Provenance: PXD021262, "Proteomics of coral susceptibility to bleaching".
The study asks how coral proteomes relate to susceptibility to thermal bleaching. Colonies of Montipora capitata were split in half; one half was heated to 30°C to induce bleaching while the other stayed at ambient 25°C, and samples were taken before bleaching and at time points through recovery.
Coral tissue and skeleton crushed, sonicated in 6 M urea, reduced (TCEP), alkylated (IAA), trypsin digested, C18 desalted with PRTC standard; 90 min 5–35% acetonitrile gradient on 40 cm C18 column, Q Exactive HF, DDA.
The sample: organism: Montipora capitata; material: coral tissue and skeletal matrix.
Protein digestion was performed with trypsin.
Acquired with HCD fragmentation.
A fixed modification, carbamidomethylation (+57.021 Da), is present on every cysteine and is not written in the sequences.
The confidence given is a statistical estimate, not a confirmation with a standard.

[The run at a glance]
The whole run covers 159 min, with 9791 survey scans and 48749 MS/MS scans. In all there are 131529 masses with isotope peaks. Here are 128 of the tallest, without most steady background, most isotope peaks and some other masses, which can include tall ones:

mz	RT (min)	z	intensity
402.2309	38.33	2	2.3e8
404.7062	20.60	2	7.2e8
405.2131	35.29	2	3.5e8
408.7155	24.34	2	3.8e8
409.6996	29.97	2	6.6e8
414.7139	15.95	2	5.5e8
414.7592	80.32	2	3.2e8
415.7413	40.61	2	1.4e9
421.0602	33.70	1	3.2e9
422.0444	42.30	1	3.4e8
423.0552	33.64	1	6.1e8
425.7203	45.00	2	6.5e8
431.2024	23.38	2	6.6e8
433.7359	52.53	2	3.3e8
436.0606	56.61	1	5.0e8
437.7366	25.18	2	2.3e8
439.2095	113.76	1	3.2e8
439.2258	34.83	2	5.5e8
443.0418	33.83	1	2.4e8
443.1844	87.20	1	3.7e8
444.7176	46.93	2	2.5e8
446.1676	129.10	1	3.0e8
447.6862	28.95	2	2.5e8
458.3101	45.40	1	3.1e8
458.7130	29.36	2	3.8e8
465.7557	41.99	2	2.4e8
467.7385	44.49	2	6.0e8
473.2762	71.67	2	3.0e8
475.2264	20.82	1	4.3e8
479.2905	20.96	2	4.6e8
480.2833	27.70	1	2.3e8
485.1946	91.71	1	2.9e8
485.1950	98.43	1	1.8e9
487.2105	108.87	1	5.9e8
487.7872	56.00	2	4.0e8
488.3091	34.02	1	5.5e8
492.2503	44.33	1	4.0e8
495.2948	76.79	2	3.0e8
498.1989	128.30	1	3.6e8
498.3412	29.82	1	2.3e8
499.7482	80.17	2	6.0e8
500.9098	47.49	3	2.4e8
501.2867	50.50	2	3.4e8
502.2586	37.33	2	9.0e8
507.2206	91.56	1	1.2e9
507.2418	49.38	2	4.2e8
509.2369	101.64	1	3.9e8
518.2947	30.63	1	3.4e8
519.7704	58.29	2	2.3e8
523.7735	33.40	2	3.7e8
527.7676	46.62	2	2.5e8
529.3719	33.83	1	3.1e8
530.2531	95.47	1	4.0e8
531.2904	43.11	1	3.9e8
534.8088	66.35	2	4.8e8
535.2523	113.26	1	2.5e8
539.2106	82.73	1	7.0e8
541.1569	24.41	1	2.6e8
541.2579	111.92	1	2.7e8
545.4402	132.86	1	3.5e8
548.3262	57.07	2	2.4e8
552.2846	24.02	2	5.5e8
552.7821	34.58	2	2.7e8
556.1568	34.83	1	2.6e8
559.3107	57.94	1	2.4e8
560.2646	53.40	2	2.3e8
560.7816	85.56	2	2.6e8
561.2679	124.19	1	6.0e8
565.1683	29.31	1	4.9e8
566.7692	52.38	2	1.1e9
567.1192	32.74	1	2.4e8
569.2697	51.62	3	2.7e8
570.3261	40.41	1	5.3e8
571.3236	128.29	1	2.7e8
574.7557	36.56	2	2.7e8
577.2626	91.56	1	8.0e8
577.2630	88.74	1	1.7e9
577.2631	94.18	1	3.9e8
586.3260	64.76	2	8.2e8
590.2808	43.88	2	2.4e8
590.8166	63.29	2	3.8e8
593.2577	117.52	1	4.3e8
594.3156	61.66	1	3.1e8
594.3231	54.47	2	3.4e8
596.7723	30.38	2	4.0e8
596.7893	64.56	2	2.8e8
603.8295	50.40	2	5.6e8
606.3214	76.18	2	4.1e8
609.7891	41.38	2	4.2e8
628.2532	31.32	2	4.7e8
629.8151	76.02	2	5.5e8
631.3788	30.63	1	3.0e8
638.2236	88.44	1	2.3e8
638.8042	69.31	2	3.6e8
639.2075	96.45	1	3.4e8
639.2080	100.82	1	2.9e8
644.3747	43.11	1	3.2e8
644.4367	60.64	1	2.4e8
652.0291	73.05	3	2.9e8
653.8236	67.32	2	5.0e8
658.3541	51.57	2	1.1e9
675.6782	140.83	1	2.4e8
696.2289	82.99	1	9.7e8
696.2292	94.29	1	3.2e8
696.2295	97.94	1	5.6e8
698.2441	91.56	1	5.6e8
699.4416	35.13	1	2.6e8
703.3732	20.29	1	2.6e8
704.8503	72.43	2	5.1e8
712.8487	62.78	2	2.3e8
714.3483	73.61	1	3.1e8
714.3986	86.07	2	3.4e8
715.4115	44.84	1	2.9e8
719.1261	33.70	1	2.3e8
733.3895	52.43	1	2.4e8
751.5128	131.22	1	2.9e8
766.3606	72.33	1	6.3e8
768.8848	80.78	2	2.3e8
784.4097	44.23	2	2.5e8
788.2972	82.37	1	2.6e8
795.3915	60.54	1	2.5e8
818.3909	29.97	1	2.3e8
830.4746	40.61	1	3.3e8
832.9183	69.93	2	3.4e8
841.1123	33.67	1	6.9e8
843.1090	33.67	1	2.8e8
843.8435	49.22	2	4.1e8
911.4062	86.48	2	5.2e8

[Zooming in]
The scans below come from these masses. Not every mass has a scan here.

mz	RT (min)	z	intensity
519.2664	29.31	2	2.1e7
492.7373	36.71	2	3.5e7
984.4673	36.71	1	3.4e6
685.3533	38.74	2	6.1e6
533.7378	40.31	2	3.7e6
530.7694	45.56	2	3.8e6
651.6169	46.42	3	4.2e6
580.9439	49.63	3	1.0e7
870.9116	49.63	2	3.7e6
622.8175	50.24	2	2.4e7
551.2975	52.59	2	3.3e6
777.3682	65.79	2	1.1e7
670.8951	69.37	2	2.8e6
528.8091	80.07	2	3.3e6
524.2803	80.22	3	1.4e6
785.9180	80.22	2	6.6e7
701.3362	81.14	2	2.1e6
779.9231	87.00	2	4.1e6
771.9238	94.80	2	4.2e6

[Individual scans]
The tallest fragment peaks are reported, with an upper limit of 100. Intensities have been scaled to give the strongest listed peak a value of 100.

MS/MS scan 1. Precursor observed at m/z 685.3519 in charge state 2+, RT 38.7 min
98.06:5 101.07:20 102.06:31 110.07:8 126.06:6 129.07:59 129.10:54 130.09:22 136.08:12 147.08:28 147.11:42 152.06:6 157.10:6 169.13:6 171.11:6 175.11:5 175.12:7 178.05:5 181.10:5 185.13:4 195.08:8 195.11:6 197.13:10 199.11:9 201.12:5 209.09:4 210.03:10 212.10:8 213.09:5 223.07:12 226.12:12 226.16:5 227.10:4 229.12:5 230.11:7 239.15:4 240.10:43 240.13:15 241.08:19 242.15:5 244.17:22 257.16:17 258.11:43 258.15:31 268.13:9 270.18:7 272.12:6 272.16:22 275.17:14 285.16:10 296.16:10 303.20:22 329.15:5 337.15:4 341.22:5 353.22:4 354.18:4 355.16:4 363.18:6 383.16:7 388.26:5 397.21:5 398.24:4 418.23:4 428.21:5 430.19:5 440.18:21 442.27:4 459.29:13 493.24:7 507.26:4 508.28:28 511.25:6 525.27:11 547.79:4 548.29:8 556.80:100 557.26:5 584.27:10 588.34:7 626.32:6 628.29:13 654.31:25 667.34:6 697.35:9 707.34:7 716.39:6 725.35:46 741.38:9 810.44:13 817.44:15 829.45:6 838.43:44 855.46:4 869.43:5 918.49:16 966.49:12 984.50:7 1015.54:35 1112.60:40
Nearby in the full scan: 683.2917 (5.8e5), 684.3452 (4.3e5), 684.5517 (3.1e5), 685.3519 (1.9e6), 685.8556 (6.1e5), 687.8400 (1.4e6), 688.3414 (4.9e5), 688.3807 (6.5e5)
Putative peptide: EQPPTTQEAIQK
Match confidence: high, 99%
Competing matches: none in contention
Fragment annotation:
mz,ion
556.80,y10++
129.10,y1-H2O
240.10,b2-H2O
258.11,b2
147.11,y1
1112.60,y10
1015.54,y9
258.15,y2-NH3
102.06,a1
508.28,y9++
654.31,b6
130.09,y1-NH3
101.07,imm(Q)
241.08,b2-NH3
257.16,y2-H2O
918.49,y8
817.44,y7
275.17,y2
628.29,internal PTTQEA
459.29,y4
226.12,internal QP
525.27,internal PPTTQ
296.16,internal PPT
199.11,internal PT
548.29,y10-NH3++
588.34,y5
230.11,a2
171.11,internal PT-CO
716.39,y6
195.11,internal PP
626.32,a6
428.21,internal PTTQ
557.26,internal PTTQE
397.21,internal PPTT
430.19,internal TQEA
329.15,internal QEA
242.15,internal IQ
388.26,y3
181.10,internal PT-H2O
337.15,b3-H2O
547.79,y10-H2O++
355.16,b3
185.13,internal AI
442.27,y4-NH3

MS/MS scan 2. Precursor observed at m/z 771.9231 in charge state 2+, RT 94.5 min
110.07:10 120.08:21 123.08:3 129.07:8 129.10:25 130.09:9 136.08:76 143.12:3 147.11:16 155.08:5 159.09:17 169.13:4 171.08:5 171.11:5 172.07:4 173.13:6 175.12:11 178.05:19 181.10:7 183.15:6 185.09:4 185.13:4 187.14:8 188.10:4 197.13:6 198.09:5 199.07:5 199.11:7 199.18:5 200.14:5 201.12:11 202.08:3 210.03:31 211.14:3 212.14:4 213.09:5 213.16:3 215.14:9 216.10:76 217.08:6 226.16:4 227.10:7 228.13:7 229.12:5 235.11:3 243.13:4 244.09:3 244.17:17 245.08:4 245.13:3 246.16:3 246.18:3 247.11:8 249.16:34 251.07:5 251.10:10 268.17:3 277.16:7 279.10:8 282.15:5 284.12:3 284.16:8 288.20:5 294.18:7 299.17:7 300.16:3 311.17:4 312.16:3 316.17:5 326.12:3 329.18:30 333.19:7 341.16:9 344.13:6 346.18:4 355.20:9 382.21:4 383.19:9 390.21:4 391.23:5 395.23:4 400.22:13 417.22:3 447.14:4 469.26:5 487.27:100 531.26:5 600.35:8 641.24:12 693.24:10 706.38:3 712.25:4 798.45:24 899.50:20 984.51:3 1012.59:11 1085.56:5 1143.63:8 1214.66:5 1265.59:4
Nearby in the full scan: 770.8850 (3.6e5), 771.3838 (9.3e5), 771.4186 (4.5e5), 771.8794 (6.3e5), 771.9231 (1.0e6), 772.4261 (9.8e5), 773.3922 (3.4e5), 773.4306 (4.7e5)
Putative peptide: TNLAMITPTLPGWK
Match confidence: high, 99%
Competing matches: none in contention
Fragment annotation:
mz,ion
487.27,y4
216.10,b2
329.18,b3
129.10,y1-H2O
798.45,y7
899.50,y8
159.09,imm(W)
147.11,y1
400.22,b4
1012.59,y9
130.09,y1-NH3
341.16,internal PGW
383.19,b4-NH3
1143.63,y10
600.35,y5
299.17,internal NLA
333.19,y2
469.26,y4-H2O
199.07,b2-NH3
198.09,b2-H2O
1214.66,y11
316.17,y2-NH3
282.15,internal TPT-H2O
531.26,b5
382.21,b4-H2O
346.18,internal MIT
188.10,a2
390.21,y3
311.17,b3-H2O
300.16,internal TPT
417.22,internal AMIT
312.16,b3-NH3
268.17,internal LPG

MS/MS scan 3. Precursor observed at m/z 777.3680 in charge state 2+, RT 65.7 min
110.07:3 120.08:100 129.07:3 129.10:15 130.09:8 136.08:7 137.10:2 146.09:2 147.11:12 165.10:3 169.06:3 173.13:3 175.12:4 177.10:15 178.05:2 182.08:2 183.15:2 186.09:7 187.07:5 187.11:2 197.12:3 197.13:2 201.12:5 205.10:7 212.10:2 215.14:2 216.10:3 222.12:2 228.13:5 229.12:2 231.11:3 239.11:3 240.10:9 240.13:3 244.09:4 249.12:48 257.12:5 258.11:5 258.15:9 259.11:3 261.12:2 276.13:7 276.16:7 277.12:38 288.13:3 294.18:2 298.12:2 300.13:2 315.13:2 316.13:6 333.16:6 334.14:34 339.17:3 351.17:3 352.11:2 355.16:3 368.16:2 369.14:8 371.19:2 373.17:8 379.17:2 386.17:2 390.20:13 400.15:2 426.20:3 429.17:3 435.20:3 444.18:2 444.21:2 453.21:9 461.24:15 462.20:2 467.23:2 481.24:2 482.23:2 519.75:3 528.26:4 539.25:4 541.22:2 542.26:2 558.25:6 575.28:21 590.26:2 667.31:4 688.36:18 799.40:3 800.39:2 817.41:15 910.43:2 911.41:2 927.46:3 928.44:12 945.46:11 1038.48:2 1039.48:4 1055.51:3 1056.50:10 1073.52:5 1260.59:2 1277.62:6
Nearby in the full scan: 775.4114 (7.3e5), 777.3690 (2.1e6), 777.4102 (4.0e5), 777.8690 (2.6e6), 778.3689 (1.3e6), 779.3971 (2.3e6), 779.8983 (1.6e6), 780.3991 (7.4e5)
Putative peptide: no reliable match

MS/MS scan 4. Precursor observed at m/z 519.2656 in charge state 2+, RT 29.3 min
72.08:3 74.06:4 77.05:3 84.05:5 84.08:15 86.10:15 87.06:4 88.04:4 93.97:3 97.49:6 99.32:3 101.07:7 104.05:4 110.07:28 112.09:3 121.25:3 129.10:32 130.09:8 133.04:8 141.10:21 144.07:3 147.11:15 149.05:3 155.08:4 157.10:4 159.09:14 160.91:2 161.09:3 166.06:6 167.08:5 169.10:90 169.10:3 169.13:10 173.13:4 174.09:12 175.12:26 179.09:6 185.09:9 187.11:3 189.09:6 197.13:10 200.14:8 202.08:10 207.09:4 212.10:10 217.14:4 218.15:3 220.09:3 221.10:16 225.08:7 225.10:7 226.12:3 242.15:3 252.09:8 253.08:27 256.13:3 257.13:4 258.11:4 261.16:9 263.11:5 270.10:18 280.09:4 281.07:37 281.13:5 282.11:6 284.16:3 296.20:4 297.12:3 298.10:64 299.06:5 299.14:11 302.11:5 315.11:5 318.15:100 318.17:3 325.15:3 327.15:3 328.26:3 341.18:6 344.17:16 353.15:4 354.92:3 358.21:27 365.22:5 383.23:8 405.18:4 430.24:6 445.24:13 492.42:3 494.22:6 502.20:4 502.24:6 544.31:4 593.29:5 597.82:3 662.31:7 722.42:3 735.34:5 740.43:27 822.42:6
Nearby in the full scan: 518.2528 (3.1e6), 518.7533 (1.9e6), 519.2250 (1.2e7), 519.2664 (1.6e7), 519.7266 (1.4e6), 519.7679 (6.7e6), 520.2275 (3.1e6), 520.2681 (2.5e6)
Putative peptide: CHPVVSPNK
Match confidence: high, 99%
Competing matches: none in contention
Fragment annotation:
mz,ion
298.10,b2
129.10,y1-H2O
110.07,imm(H)
358.21,y3
740.43,y7
270.10,a2
84.08,imm(K-NH3)
147.11,y1
445.24,y4
299.14,internal SPN
261.16,y2
130.09,y1-NH3
383.23,internal PVVS
133.04,a1
662.31,b6-H2O
341.18,y3-NH3
430.24,y8-H2O++
494.22,b4
281.13,internal SPN-H2O
593.29,b5
280.09,b2-H2O
296.20,internal PVV
544.31,y5
87.06,imm(N)
72.08,imm(V)
722.42,y7-H2O
284.16,internal VSP

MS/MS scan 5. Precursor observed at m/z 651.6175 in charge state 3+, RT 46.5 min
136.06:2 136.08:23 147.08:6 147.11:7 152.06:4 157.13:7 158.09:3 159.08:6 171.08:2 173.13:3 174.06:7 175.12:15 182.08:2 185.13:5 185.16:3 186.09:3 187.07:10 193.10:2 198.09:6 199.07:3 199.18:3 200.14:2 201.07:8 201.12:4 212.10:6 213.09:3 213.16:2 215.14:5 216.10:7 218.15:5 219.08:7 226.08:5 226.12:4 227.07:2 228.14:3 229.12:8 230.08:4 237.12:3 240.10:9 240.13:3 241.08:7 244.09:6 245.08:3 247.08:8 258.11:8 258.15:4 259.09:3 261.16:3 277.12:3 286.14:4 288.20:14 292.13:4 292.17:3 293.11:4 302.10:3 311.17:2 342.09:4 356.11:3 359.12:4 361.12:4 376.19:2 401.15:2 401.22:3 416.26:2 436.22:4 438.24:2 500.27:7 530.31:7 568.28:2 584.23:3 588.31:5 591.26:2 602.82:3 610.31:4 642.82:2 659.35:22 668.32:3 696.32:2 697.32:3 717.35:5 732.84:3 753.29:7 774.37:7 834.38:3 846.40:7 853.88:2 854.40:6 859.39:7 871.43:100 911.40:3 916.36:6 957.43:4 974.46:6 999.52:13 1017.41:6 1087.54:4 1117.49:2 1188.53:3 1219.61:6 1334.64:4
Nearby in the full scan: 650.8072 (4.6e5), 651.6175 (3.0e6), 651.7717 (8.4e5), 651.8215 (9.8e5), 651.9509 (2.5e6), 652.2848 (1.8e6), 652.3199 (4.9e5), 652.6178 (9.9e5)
Putative peptide: MDNEEDGYKPDENQIR
Match confidence: high, 99%
Competing matches: none in contention
Fragment annotation:
mz,ion
871.43,y7
136.08,imm(Y)
659.35,y5
175.12,y1
288.20,y2
999.52,y8
247.08,b2
530.31,y4
774.37,y6
241.08,internal EE-H2O
219.08,a2
216.10,internal NE-CO
500.27,y8++
854.40,y7-NH3
1219.61,y10
244.09,internal NE
226.08,internal NE-H2O
230.08,internal DN
1334.64,y11
610.31,y10++
436.22,y7++
361.12,b3
359.12,internal DNE
259.09,internal EE
213.09,internal PD
292.17,internal YK
911.40,y15++
302.10,internal EDG
584.23,internal PDENQ
245.08,internal ED
158.09,y1-NH3
853.88,y14++
416.26,y3
227.07,internal ED-H2O

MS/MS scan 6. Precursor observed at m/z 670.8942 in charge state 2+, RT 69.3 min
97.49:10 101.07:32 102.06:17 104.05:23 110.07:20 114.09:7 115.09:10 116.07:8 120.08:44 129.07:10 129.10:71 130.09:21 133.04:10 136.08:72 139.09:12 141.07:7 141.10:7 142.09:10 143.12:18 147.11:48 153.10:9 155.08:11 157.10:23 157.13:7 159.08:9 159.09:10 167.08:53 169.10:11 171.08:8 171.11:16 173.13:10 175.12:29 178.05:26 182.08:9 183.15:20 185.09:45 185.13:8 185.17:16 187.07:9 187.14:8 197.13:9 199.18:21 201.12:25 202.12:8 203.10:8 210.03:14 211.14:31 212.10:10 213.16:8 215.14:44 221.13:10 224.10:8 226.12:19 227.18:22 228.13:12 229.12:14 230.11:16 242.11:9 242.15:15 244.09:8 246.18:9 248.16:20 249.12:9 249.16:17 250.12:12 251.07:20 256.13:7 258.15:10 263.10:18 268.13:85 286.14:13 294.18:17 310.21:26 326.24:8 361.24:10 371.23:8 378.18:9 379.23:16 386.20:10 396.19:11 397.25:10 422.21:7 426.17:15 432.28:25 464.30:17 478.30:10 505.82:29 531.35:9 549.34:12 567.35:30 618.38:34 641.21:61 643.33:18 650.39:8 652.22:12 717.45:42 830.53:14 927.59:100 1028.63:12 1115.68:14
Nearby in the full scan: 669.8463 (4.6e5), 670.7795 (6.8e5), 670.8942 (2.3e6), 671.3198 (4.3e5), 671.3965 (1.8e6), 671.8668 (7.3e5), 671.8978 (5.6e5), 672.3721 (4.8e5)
Putative peptide: GAPSTPLVSVAITK
Match confidence: high, 99%
Competing matches: none in contention
Fragment annotation:
mz,ion
927.59,y9
268.13,internal PST-H2O
129.10,y1-H2O
147.11,y1
717.45,y7
618.38,y6
101.07,a2
567.35,internal PLVSVA
505.82,y10-H2O++
310.21,internal PLV
432.28,y4
130.09,y1-NH3
248.16,y2
226.12,b3
464.30,y9++
830.53,y8
286.14,internal PST
1028.63,y10
396.19,b5-H2O
361.24,y3
258.15,internal SVA
397.25,internal PLVS
129.07,b2
531.35,y5
371.23,internal SVAI
256.13,internal APS

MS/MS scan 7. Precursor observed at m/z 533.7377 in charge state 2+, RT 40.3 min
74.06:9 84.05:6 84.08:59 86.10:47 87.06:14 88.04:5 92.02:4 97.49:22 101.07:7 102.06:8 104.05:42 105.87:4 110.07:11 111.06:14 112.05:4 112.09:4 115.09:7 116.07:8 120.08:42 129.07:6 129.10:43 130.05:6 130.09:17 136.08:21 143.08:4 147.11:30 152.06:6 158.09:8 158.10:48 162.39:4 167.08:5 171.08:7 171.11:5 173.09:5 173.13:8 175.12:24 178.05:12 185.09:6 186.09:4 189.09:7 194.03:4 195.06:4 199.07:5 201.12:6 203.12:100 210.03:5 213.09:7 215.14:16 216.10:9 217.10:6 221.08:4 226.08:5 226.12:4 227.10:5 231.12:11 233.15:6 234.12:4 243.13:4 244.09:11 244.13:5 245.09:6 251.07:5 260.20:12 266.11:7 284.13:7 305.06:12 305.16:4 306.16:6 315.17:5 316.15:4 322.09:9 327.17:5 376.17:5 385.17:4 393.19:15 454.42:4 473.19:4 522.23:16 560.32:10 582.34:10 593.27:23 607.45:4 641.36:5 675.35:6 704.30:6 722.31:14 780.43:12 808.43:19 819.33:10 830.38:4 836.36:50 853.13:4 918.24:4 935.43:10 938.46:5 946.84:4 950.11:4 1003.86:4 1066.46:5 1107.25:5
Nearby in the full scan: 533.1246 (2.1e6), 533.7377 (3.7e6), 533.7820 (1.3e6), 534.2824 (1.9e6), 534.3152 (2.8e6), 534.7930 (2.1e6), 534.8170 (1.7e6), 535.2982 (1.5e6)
Putative peptide: MVNEAESMR
Match confidence: high, 99%
Competing matches: none in contention
Fragment annotation:
mz,ion
203.12,a2
836.36,y7
104.05,imm(M)
175.12,y1
593.27,y5
522.23,y4
393.19,y3
87.06,imm(N)
722.31,y6
231.12,b2
935.43,y8
819.33,y7-NH3
102.06,imm(E)
158.09,y1-NH3
84.05,imm(E-H2O)
306.16,y2
704.30,y6-H2O
376.17,y3-NH3
1066.46,precursor
112.09,imm(R-NH3)

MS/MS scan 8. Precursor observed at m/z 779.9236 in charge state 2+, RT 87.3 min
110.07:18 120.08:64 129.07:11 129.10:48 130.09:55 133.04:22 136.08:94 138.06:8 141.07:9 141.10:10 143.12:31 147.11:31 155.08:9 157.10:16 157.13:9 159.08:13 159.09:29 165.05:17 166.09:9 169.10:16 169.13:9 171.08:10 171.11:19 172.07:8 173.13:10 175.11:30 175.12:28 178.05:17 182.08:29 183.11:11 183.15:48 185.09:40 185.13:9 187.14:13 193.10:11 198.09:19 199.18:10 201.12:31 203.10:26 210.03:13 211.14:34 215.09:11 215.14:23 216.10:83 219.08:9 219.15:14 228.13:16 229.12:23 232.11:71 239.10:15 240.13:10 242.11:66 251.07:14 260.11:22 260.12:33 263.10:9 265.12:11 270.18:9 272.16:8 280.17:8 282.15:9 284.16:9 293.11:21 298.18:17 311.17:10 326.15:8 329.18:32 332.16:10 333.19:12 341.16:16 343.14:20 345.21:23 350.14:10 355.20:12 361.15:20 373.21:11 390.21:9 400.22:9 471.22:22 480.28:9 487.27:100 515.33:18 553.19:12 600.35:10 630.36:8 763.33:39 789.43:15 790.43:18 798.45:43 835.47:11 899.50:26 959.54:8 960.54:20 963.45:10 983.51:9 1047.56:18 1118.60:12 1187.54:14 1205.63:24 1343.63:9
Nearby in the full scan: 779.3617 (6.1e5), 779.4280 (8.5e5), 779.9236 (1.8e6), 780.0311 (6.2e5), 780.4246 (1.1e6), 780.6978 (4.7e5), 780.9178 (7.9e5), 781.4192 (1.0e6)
Relative to scan 2, the neutral mass is about 16.00 Da heavier. Shared peaks include scan 2's b4, y1, y2, y3, y4, y5, y7 and y8.
Putative peptide: TNLAM(ox)ITPTLPGWK
Match confidence: high, 99%
Competing matches: none in contention
Fragment annotation:
mz,ion
487.27,y4
216.10,b2
130.09,y1-NH3
129.10,y1-H2O
798.45,y7
329.18,b3
147.11,y1
159.09,imm(W)
899.50,y8
198.09,b2-H2O
341.16,internal PGW
333.19,y2
311.17,b3-H2O
332.16,internal LAM(ox)
600.35,y5
400.22,b4
390.21,y3

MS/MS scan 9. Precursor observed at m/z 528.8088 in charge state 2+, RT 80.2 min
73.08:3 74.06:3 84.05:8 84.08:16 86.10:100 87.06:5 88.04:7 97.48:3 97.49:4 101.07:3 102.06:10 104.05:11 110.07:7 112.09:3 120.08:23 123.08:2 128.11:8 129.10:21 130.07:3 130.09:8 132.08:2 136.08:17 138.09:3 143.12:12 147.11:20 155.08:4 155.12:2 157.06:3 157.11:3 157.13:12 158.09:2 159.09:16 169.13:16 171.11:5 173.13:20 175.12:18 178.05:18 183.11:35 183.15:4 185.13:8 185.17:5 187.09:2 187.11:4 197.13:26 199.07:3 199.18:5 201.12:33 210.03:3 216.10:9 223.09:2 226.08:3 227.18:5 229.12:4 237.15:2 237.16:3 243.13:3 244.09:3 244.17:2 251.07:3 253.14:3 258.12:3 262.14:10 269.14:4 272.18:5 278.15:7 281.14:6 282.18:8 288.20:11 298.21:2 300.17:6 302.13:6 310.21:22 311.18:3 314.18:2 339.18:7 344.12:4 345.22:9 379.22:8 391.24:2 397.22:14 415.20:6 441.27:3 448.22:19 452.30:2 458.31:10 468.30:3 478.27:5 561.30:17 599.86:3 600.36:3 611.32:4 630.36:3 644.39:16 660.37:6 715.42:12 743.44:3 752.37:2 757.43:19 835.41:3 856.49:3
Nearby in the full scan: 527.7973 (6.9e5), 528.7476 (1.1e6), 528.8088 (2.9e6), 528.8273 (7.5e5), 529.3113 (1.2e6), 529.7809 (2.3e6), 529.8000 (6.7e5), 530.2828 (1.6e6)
Putative peptide: VTVPVLWDK
Match confidence: high, 98%
Competing matches: none in contention
Fragment annotation:
mz,ion
86.10,imm(L/I)
183.11,b2-H2O
201.12,b2
310.21,internal PVL
129.10,y1-H2O
173.13,a2
147.11,y1
757.43,y6
448.22,y3
561.30,y4
84.08,imm(K-NH3)
159.09,imm(W)
262.14,y2
130.09,y1-NH3
379.22,y6++
282.18,b3-H2O
88.04,imm(D)
415.20,internal LWD
660.37,y5
611.32,internal PVLWD
74.06,imm(T)
856.49,y7

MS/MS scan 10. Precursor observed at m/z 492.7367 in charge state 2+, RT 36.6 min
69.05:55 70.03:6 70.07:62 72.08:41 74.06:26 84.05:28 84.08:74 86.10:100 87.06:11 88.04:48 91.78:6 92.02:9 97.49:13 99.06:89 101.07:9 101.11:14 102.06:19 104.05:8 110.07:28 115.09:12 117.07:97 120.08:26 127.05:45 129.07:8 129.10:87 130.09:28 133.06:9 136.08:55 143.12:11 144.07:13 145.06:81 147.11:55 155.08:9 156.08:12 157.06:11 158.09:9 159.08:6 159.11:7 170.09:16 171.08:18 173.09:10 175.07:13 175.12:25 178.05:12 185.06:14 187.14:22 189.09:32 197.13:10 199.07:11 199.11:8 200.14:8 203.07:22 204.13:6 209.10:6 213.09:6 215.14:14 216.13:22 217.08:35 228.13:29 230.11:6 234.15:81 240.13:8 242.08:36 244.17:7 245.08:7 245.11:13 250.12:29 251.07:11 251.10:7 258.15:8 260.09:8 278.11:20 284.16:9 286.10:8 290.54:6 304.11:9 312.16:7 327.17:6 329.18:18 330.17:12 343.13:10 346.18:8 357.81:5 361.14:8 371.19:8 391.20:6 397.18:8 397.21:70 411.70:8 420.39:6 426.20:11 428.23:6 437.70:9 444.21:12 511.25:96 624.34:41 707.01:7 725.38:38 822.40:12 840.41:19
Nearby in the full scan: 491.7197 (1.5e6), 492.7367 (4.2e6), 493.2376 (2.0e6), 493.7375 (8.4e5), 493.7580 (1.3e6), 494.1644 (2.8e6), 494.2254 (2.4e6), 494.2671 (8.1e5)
Putative peptide: GSDTLNYSK
Match confidence: high, 99%
Competing matches: none in contention
Fragment annotation:
mz,ion
86.10,imm(L/I)
117.07,a2
511.25,y4
129.10,y1-H2O
145.06,b2
234.15,y2
84.08,imm(K-NH3)
397.21,y3
147.11,y1
136.08,imm(Y)
88.04,imm(D)
127.05,b2-H2O
624.34,y5
725.38,y6
242.08,b3-H2O
217.08,internal DT
189.09,internal DT-CO
228.13,internal LN
250.12,internal NY-CO
130.09,y1-NH3
74.06,imm(T)
187.14,internal TL-CO
216.13,y2-H2O
203.07,internal SD
278.11,internal NY
840.41,y7
329.18,internal TLN
185.06,internal SD-H2O
215.14,internal TL
101.11,imm(K)
175.07,internal SD-CO
444.21,internal DTLN
330.17,internal DTL
822.40,y7-H2O
199.07,internal DT-H2O
87.06,imm(N)
343.13,b4-H2O
197.13,internal TL-H2O
304.11,internal SDT
411.70,y7-H2O++
260.09,b3
286.10,internal SDT-H2O
200.14,internal LN-CO
361.14,b4
312.16,internal DTL-H2O
251.10,internal YS
391.20,internal LNY

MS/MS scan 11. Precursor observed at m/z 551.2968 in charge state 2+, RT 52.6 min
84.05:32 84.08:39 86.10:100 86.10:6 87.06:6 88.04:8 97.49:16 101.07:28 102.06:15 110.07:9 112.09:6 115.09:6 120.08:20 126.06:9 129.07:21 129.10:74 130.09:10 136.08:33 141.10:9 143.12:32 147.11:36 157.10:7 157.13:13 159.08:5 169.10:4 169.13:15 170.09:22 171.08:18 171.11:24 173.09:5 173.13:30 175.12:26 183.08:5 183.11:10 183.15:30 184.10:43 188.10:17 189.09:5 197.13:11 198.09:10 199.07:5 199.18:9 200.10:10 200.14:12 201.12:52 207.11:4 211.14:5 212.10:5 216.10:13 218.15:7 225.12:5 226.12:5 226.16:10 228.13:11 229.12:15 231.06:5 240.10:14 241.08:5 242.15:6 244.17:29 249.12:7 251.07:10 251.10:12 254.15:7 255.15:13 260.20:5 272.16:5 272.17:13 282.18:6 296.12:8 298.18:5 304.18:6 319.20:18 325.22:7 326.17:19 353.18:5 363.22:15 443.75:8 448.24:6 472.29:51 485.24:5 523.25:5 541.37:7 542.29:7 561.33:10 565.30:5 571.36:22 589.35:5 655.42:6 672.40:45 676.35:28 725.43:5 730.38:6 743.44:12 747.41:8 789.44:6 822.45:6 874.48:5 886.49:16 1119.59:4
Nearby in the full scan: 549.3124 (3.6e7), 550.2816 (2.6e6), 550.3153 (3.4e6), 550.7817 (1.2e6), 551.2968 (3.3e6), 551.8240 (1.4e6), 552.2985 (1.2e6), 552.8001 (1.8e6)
Putative peptide: QSPIDIETAK
Match confidence: high, 99%
Competing matches: none in contention
Fragment annotation:
mz,ion
86.10,imm(L/I)
129.10,y1-H2O
201.12,y2-NH3
84.08,imm(K-NH3)
147.11,y1
84.05,imm(E-H2O)
676.35,y6
101.07,a1
326.17,internal PID
319.20,y3
188.10,a2
886.49,y8
102.06,imm(E)
216.10,b2
200.14,y2-H2O
561.33,y5
130.09,y1-NH3
198.09,b2-H2O
88.04,imm(D)
296.12,b3-NH3
443.75,y8++
542.29,precursor-H2O++
218.15,y2
448.24,y4
789.44,y7
199.07,b2-NH3
523.25,b5-H2O
272.16,y5-H2O++
298.18,internal SPI

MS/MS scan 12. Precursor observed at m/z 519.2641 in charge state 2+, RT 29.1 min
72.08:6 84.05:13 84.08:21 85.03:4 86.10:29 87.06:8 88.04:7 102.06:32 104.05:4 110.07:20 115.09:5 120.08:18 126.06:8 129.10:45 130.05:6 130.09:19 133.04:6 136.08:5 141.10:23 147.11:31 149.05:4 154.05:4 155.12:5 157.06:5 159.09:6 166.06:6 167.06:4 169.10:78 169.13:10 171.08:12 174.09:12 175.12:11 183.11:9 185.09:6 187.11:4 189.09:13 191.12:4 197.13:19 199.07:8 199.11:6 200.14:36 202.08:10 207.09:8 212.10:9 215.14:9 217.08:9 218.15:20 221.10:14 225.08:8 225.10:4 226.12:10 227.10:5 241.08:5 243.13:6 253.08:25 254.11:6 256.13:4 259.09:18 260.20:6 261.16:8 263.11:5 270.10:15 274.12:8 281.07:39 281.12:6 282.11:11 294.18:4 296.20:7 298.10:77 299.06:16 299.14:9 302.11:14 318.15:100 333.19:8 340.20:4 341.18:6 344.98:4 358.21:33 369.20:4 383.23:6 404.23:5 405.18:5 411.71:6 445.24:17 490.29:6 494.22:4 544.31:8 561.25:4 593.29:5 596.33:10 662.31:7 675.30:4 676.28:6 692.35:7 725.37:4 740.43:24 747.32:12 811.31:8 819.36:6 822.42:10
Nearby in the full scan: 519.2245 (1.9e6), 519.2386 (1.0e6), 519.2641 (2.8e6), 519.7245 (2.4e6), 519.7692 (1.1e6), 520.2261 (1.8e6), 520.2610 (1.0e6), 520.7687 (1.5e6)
The same precursor as scan 4 and at about the same time. The peaks in common include that scan's b4, b5, y1, y2, y3, y4, y5 and y7.
Putative peptide: CHPVVSPNK
Match confidence: high, 99%
Competing matches: none in contention
Fragment annotation:
mz,ion
298.10,b2
129.10,y1-H2O
358.21,y3
147.11,y1
740.43,y7
84.08,imm(K-NH3)
110.07,imm(H)
130.09,y1-NH3
445.24,y4
270.10,a2
299.14,internal SPN
261.16,y2
87.06,imm(N)
544.31,y5
296.20,internal PVV
662.31,b6-H2O
341.18,y3-NH3
72.08,imm(V)
383.23,internal PVVS
133.04,a1
281.12,internal SPN-H2O
593.29,b5
494.22,b4
340.20,y3-H2O

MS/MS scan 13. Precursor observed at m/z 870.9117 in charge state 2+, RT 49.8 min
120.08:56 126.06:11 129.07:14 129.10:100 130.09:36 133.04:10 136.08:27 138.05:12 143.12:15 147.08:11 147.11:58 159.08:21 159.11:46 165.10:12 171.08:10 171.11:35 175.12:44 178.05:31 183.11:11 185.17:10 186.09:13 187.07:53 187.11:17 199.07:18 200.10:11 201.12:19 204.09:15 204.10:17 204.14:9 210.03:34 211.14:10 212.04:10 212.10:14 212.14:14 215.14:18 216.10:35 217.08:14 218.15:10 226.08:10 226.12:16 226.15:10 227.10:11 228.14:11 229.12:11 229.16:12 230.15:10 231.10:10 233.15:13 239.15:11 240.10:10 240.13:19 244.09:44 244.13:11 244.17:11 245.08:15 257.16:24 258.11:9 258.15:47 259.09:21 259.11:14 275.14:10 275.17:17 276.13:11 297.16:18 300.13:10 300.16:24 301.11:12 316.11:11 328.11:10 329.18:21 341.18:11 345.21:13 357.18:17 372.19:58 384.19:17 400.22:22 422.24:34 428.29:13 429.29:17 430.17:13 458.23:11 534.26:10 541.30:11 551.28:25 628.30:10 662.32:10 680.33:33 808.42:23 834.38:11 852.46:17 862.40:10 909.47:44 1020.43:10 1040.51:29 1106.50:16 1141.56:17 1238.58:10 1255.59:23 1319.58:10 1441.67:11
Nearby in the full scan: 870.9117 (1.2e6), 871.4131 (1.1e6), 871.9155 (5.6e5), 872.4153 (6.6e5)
Putative peptide: LGEGENTMTKEEFQK
Match confidence: high, 99%
Competing matches: none in contention
Fragment annotation:
mz,ion
129.10,y1-H2O
147.11,y1
120.08,imm(F)
258.15,y2-NH3
909.47,y7
244.09,internal GEG
130.09,y1-NH3
171.11,b2
422.24,y3
680.33,y5
1040.51,y8
551.28,y4
257.16,y2-H2O
300.16,b3
1255.59,y10
808.42,y6
329.18,a4
357.18,b4
275.17,y2
1141.56,y9
143.12,a2
301.11,internal GEN
1441.67,y12
316.11,internal EGE
628.30,y10++
862.40,precursor-NH3++
1319.58,b12
226.08,internal GEG-H2O
662.32,y5-H2O
534.26,y4-NH3
1238.58,y10-NH3

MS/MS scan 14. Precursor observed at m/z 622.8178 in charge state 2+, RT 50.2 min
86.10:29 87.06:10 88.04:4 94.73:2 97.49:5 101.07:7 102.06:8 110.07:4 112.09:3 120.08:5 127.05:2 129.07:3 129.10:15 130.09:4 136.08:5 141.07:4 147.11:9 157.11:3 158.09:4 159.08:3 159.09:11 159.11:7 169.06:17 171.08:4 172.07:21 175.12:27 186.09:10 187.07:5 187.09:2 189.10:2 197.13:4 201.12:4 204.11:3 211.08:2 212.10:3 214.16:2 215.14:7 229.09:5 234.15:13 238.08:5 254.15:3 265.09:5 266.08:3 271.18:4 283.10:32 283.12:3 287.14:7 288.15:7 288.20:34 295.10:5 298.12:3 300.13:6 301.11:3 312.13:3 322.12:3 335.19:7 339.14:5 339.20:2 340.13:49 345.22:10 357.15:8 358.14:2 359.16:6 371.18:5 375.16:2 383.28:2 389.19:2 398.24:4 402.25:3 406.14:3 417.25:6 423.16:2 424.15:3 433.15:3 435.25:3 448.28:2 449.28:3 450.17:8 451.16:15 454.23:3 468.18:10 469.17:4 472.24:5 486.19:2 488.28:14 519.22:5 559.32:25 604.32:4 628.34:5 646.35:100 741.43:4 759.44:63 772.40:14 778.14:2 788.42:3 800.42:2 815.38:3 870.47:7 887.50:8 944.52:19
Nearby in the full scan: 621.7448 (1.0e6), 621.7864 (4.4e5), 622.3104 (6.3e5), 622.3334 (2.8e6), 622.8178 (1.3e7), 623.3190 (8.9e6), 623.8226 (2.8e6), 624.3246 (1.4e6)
Putative peptide: EGNGQISAAELR
Match confidence: high, 99%
Competing matches: none in contention
Fragment annotation:
mz,ion
646.35,y6
759.44,y7
340.13,b4-H2O
288.20,y2
283.10,b3-H2O
86.10,imm(L/I)
175.12,y1
559.32,y5
172.07,internal GN
944.52,y9
169.06,b2-H2O
488.28,y4
87.06,imm(N)
186.09,internal GQ
468.18,b5-H2O
357.15,internal GNGQ
887.50,y8
102.06,a1
870.47,y8-NH3
101.07,imm(Q)
300.13,internal NGQ
359.16,internal SAAE
417.25,y3
229.09,internal GNG
187.07,b2
628.34,y6-H2O
469.17,b5-NH3
271.18,y2-NH3
201.12,internal IS
158.09,y1-NH3
741.43,y7-H2O
301.11,b3
435.25,y8-H2O++
159.08,a2
157.11,y1-H2O
112.09,imm(R-NH3)
358.14,b4
486.19,b5

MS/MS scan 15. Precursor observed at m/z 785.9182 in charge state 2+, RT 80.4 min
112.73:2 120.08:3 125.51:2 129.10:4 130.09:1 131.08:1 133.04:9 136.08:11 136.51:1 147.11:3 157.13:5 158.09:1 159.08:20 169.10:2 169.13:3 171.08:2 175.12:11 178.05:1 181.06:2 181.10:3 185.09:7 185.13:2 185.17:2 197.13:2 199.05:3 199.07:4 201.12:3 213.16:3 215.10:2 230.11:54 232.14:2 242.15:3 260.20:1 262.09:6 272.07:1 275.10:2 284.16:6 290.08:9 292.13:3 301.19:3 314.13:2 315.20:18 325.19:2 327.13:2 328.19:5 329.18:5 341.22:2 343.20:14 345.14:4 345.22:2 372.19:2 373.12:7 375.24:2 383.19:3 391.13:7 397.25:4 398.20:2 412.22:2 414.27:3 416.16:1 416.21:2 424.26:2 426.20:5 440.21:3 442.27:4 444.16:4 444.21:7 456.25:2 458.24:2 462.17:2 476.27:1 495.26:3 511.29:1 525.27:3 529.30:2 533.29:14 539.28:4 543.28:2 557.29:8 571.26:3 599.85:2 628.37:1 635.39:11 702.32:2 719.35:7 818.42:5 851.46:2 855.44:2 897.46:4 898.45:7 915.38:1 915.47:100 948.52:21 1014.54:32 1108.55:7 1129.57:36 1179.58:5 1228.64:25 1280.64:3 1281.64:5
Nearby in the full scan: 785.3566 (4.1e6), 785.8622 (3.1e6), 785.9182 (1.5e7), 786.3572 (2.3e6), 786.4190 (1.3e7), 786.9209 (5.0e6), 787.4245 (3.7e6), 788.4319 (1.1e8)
Putative peptide: TGAIVDVPVGQ(deam)GMLGR
Match confidence: high, 98%
Competing matches: none in contention
Fragment annotation:
mz,ion
915.47,y9
230.11,b3
1129.57,y11
1014.54,y10
1228.64,y12
159.08,b2
315.20,a4
343.20,b4
533.29,y5
175.12,y1
557.29,b6
719.35,y7
898.45,y9-NH3
328.19,internal IVD
818.42,y8
157.13,internal AI-CO
539.28,b6-H2O
442.27,b5
440.21,internal PVGQ(deam)G
242.15,internal GAI
213.16,internal IV
169.13,internal VP-CO
414.27,a5
571.26,internal PVGQ(deam)GM
383.19,internal PVGQ(deam)
197.13,internal VP
185.13,internal AI
702.32,y7-NH3
185.17,internal IV-CO
529.30,a6
232.14,y2
345.22,y3
341.22,internal GAIV
424.26,b5-H2O
458.24,y9++
325.19,b4-H2O
215.10,internal VD
476.27,y4
158.09,y1-NH3
131.08,a2

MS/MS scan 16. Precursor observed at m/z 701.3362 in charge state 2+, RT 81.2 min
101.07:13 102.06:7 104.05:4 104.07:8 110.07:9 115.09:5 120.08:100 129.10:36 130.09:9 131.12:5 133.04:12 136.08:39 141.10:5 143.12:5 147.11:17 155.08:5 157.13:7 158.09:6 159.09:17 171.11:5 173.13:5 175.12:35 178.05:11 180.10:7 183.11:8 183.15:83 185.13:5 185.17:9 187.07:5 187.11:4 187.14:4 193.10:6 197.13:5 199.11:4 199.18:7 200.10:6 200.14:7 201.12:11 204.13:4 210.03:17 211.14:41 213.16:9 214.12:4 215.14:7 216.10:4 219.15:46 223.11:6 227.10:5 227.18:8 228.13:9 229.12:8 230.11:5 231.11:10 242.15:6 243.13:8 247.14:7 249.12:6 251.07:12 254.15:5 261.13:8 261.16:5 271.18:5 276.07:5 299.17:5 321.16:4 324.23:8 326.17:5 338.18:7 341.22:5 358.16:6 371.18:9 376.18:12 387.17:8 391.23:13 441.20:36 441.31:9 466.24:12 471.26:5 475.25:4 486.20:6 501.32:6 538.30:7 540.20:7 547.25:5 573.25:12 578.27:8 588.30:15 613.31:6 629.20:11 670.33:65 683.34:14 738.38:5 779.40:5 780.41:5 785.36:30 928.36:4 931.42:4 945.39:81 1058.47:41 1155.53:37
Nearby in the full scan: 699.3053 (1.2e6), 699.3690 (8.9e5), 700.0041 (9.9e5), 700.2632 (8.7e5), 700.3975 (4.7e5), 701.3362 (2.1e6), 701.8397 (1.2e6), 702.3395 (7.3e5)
Putative peptide: FVPLCDGFGAYR
Match confidence: high, 99%
Competing matches: none in contention
Fragment annotation:
mz,ion
120.08,imm(F)
183.15,internal PL-CO
945.39,y8
670.33,y6
219.15,a2
211.14,internal PL
1058.47,y9
136.08,imm(Y)
1155.53,y10
175.12,y1
785.36,y7
133.04,imm(C(cam))
466.24,y4
371.18,internal PLC
578.27,y10++
247.14,b2
338.18,y2
158.09,y1-NH3
613.31,y5
486.20,internal PLCD
197.13,internal VP
276.07,internal CD
928.36,y8-NH3
321.16,y2-NH3

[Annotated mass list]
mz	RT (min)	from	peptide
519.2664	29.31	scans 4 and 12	CHPVVSPNK
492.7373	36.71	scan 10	GSDTLNYSK
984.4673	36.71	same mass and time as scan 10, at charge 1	GSDTLNYSK
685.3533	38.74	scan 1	EQPPTTQEAIQK
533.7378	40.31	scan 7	MVNEAESMR
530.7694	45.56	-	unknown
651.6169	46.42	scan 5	MDNEEDGYKPDENQIR
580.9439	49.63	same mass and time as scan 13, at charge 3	LGEGENTMTKEEFQK
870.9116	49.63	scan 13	LGEGENTMTKEEFQK
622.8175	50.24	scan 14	EGNGQISAAELR
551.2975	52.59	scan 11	QSPIDIETAK
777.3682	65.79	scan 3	unknown
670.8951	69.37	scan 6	GAPSTPLVSVAITK
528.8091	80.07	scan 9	VTVPVLWDK
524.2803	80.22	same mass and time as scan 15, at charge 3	TGAIVDVPVGQ(deam)GMLGR
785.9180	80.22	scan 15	TGAIVDVPVGQ(deam)GMLGR
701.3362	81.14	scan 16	FVPLCDGFGAYR
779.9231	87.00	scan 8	TNLAM(ox)ITPTLPGWK
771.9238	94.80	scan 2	TNLAMITPTLPGWK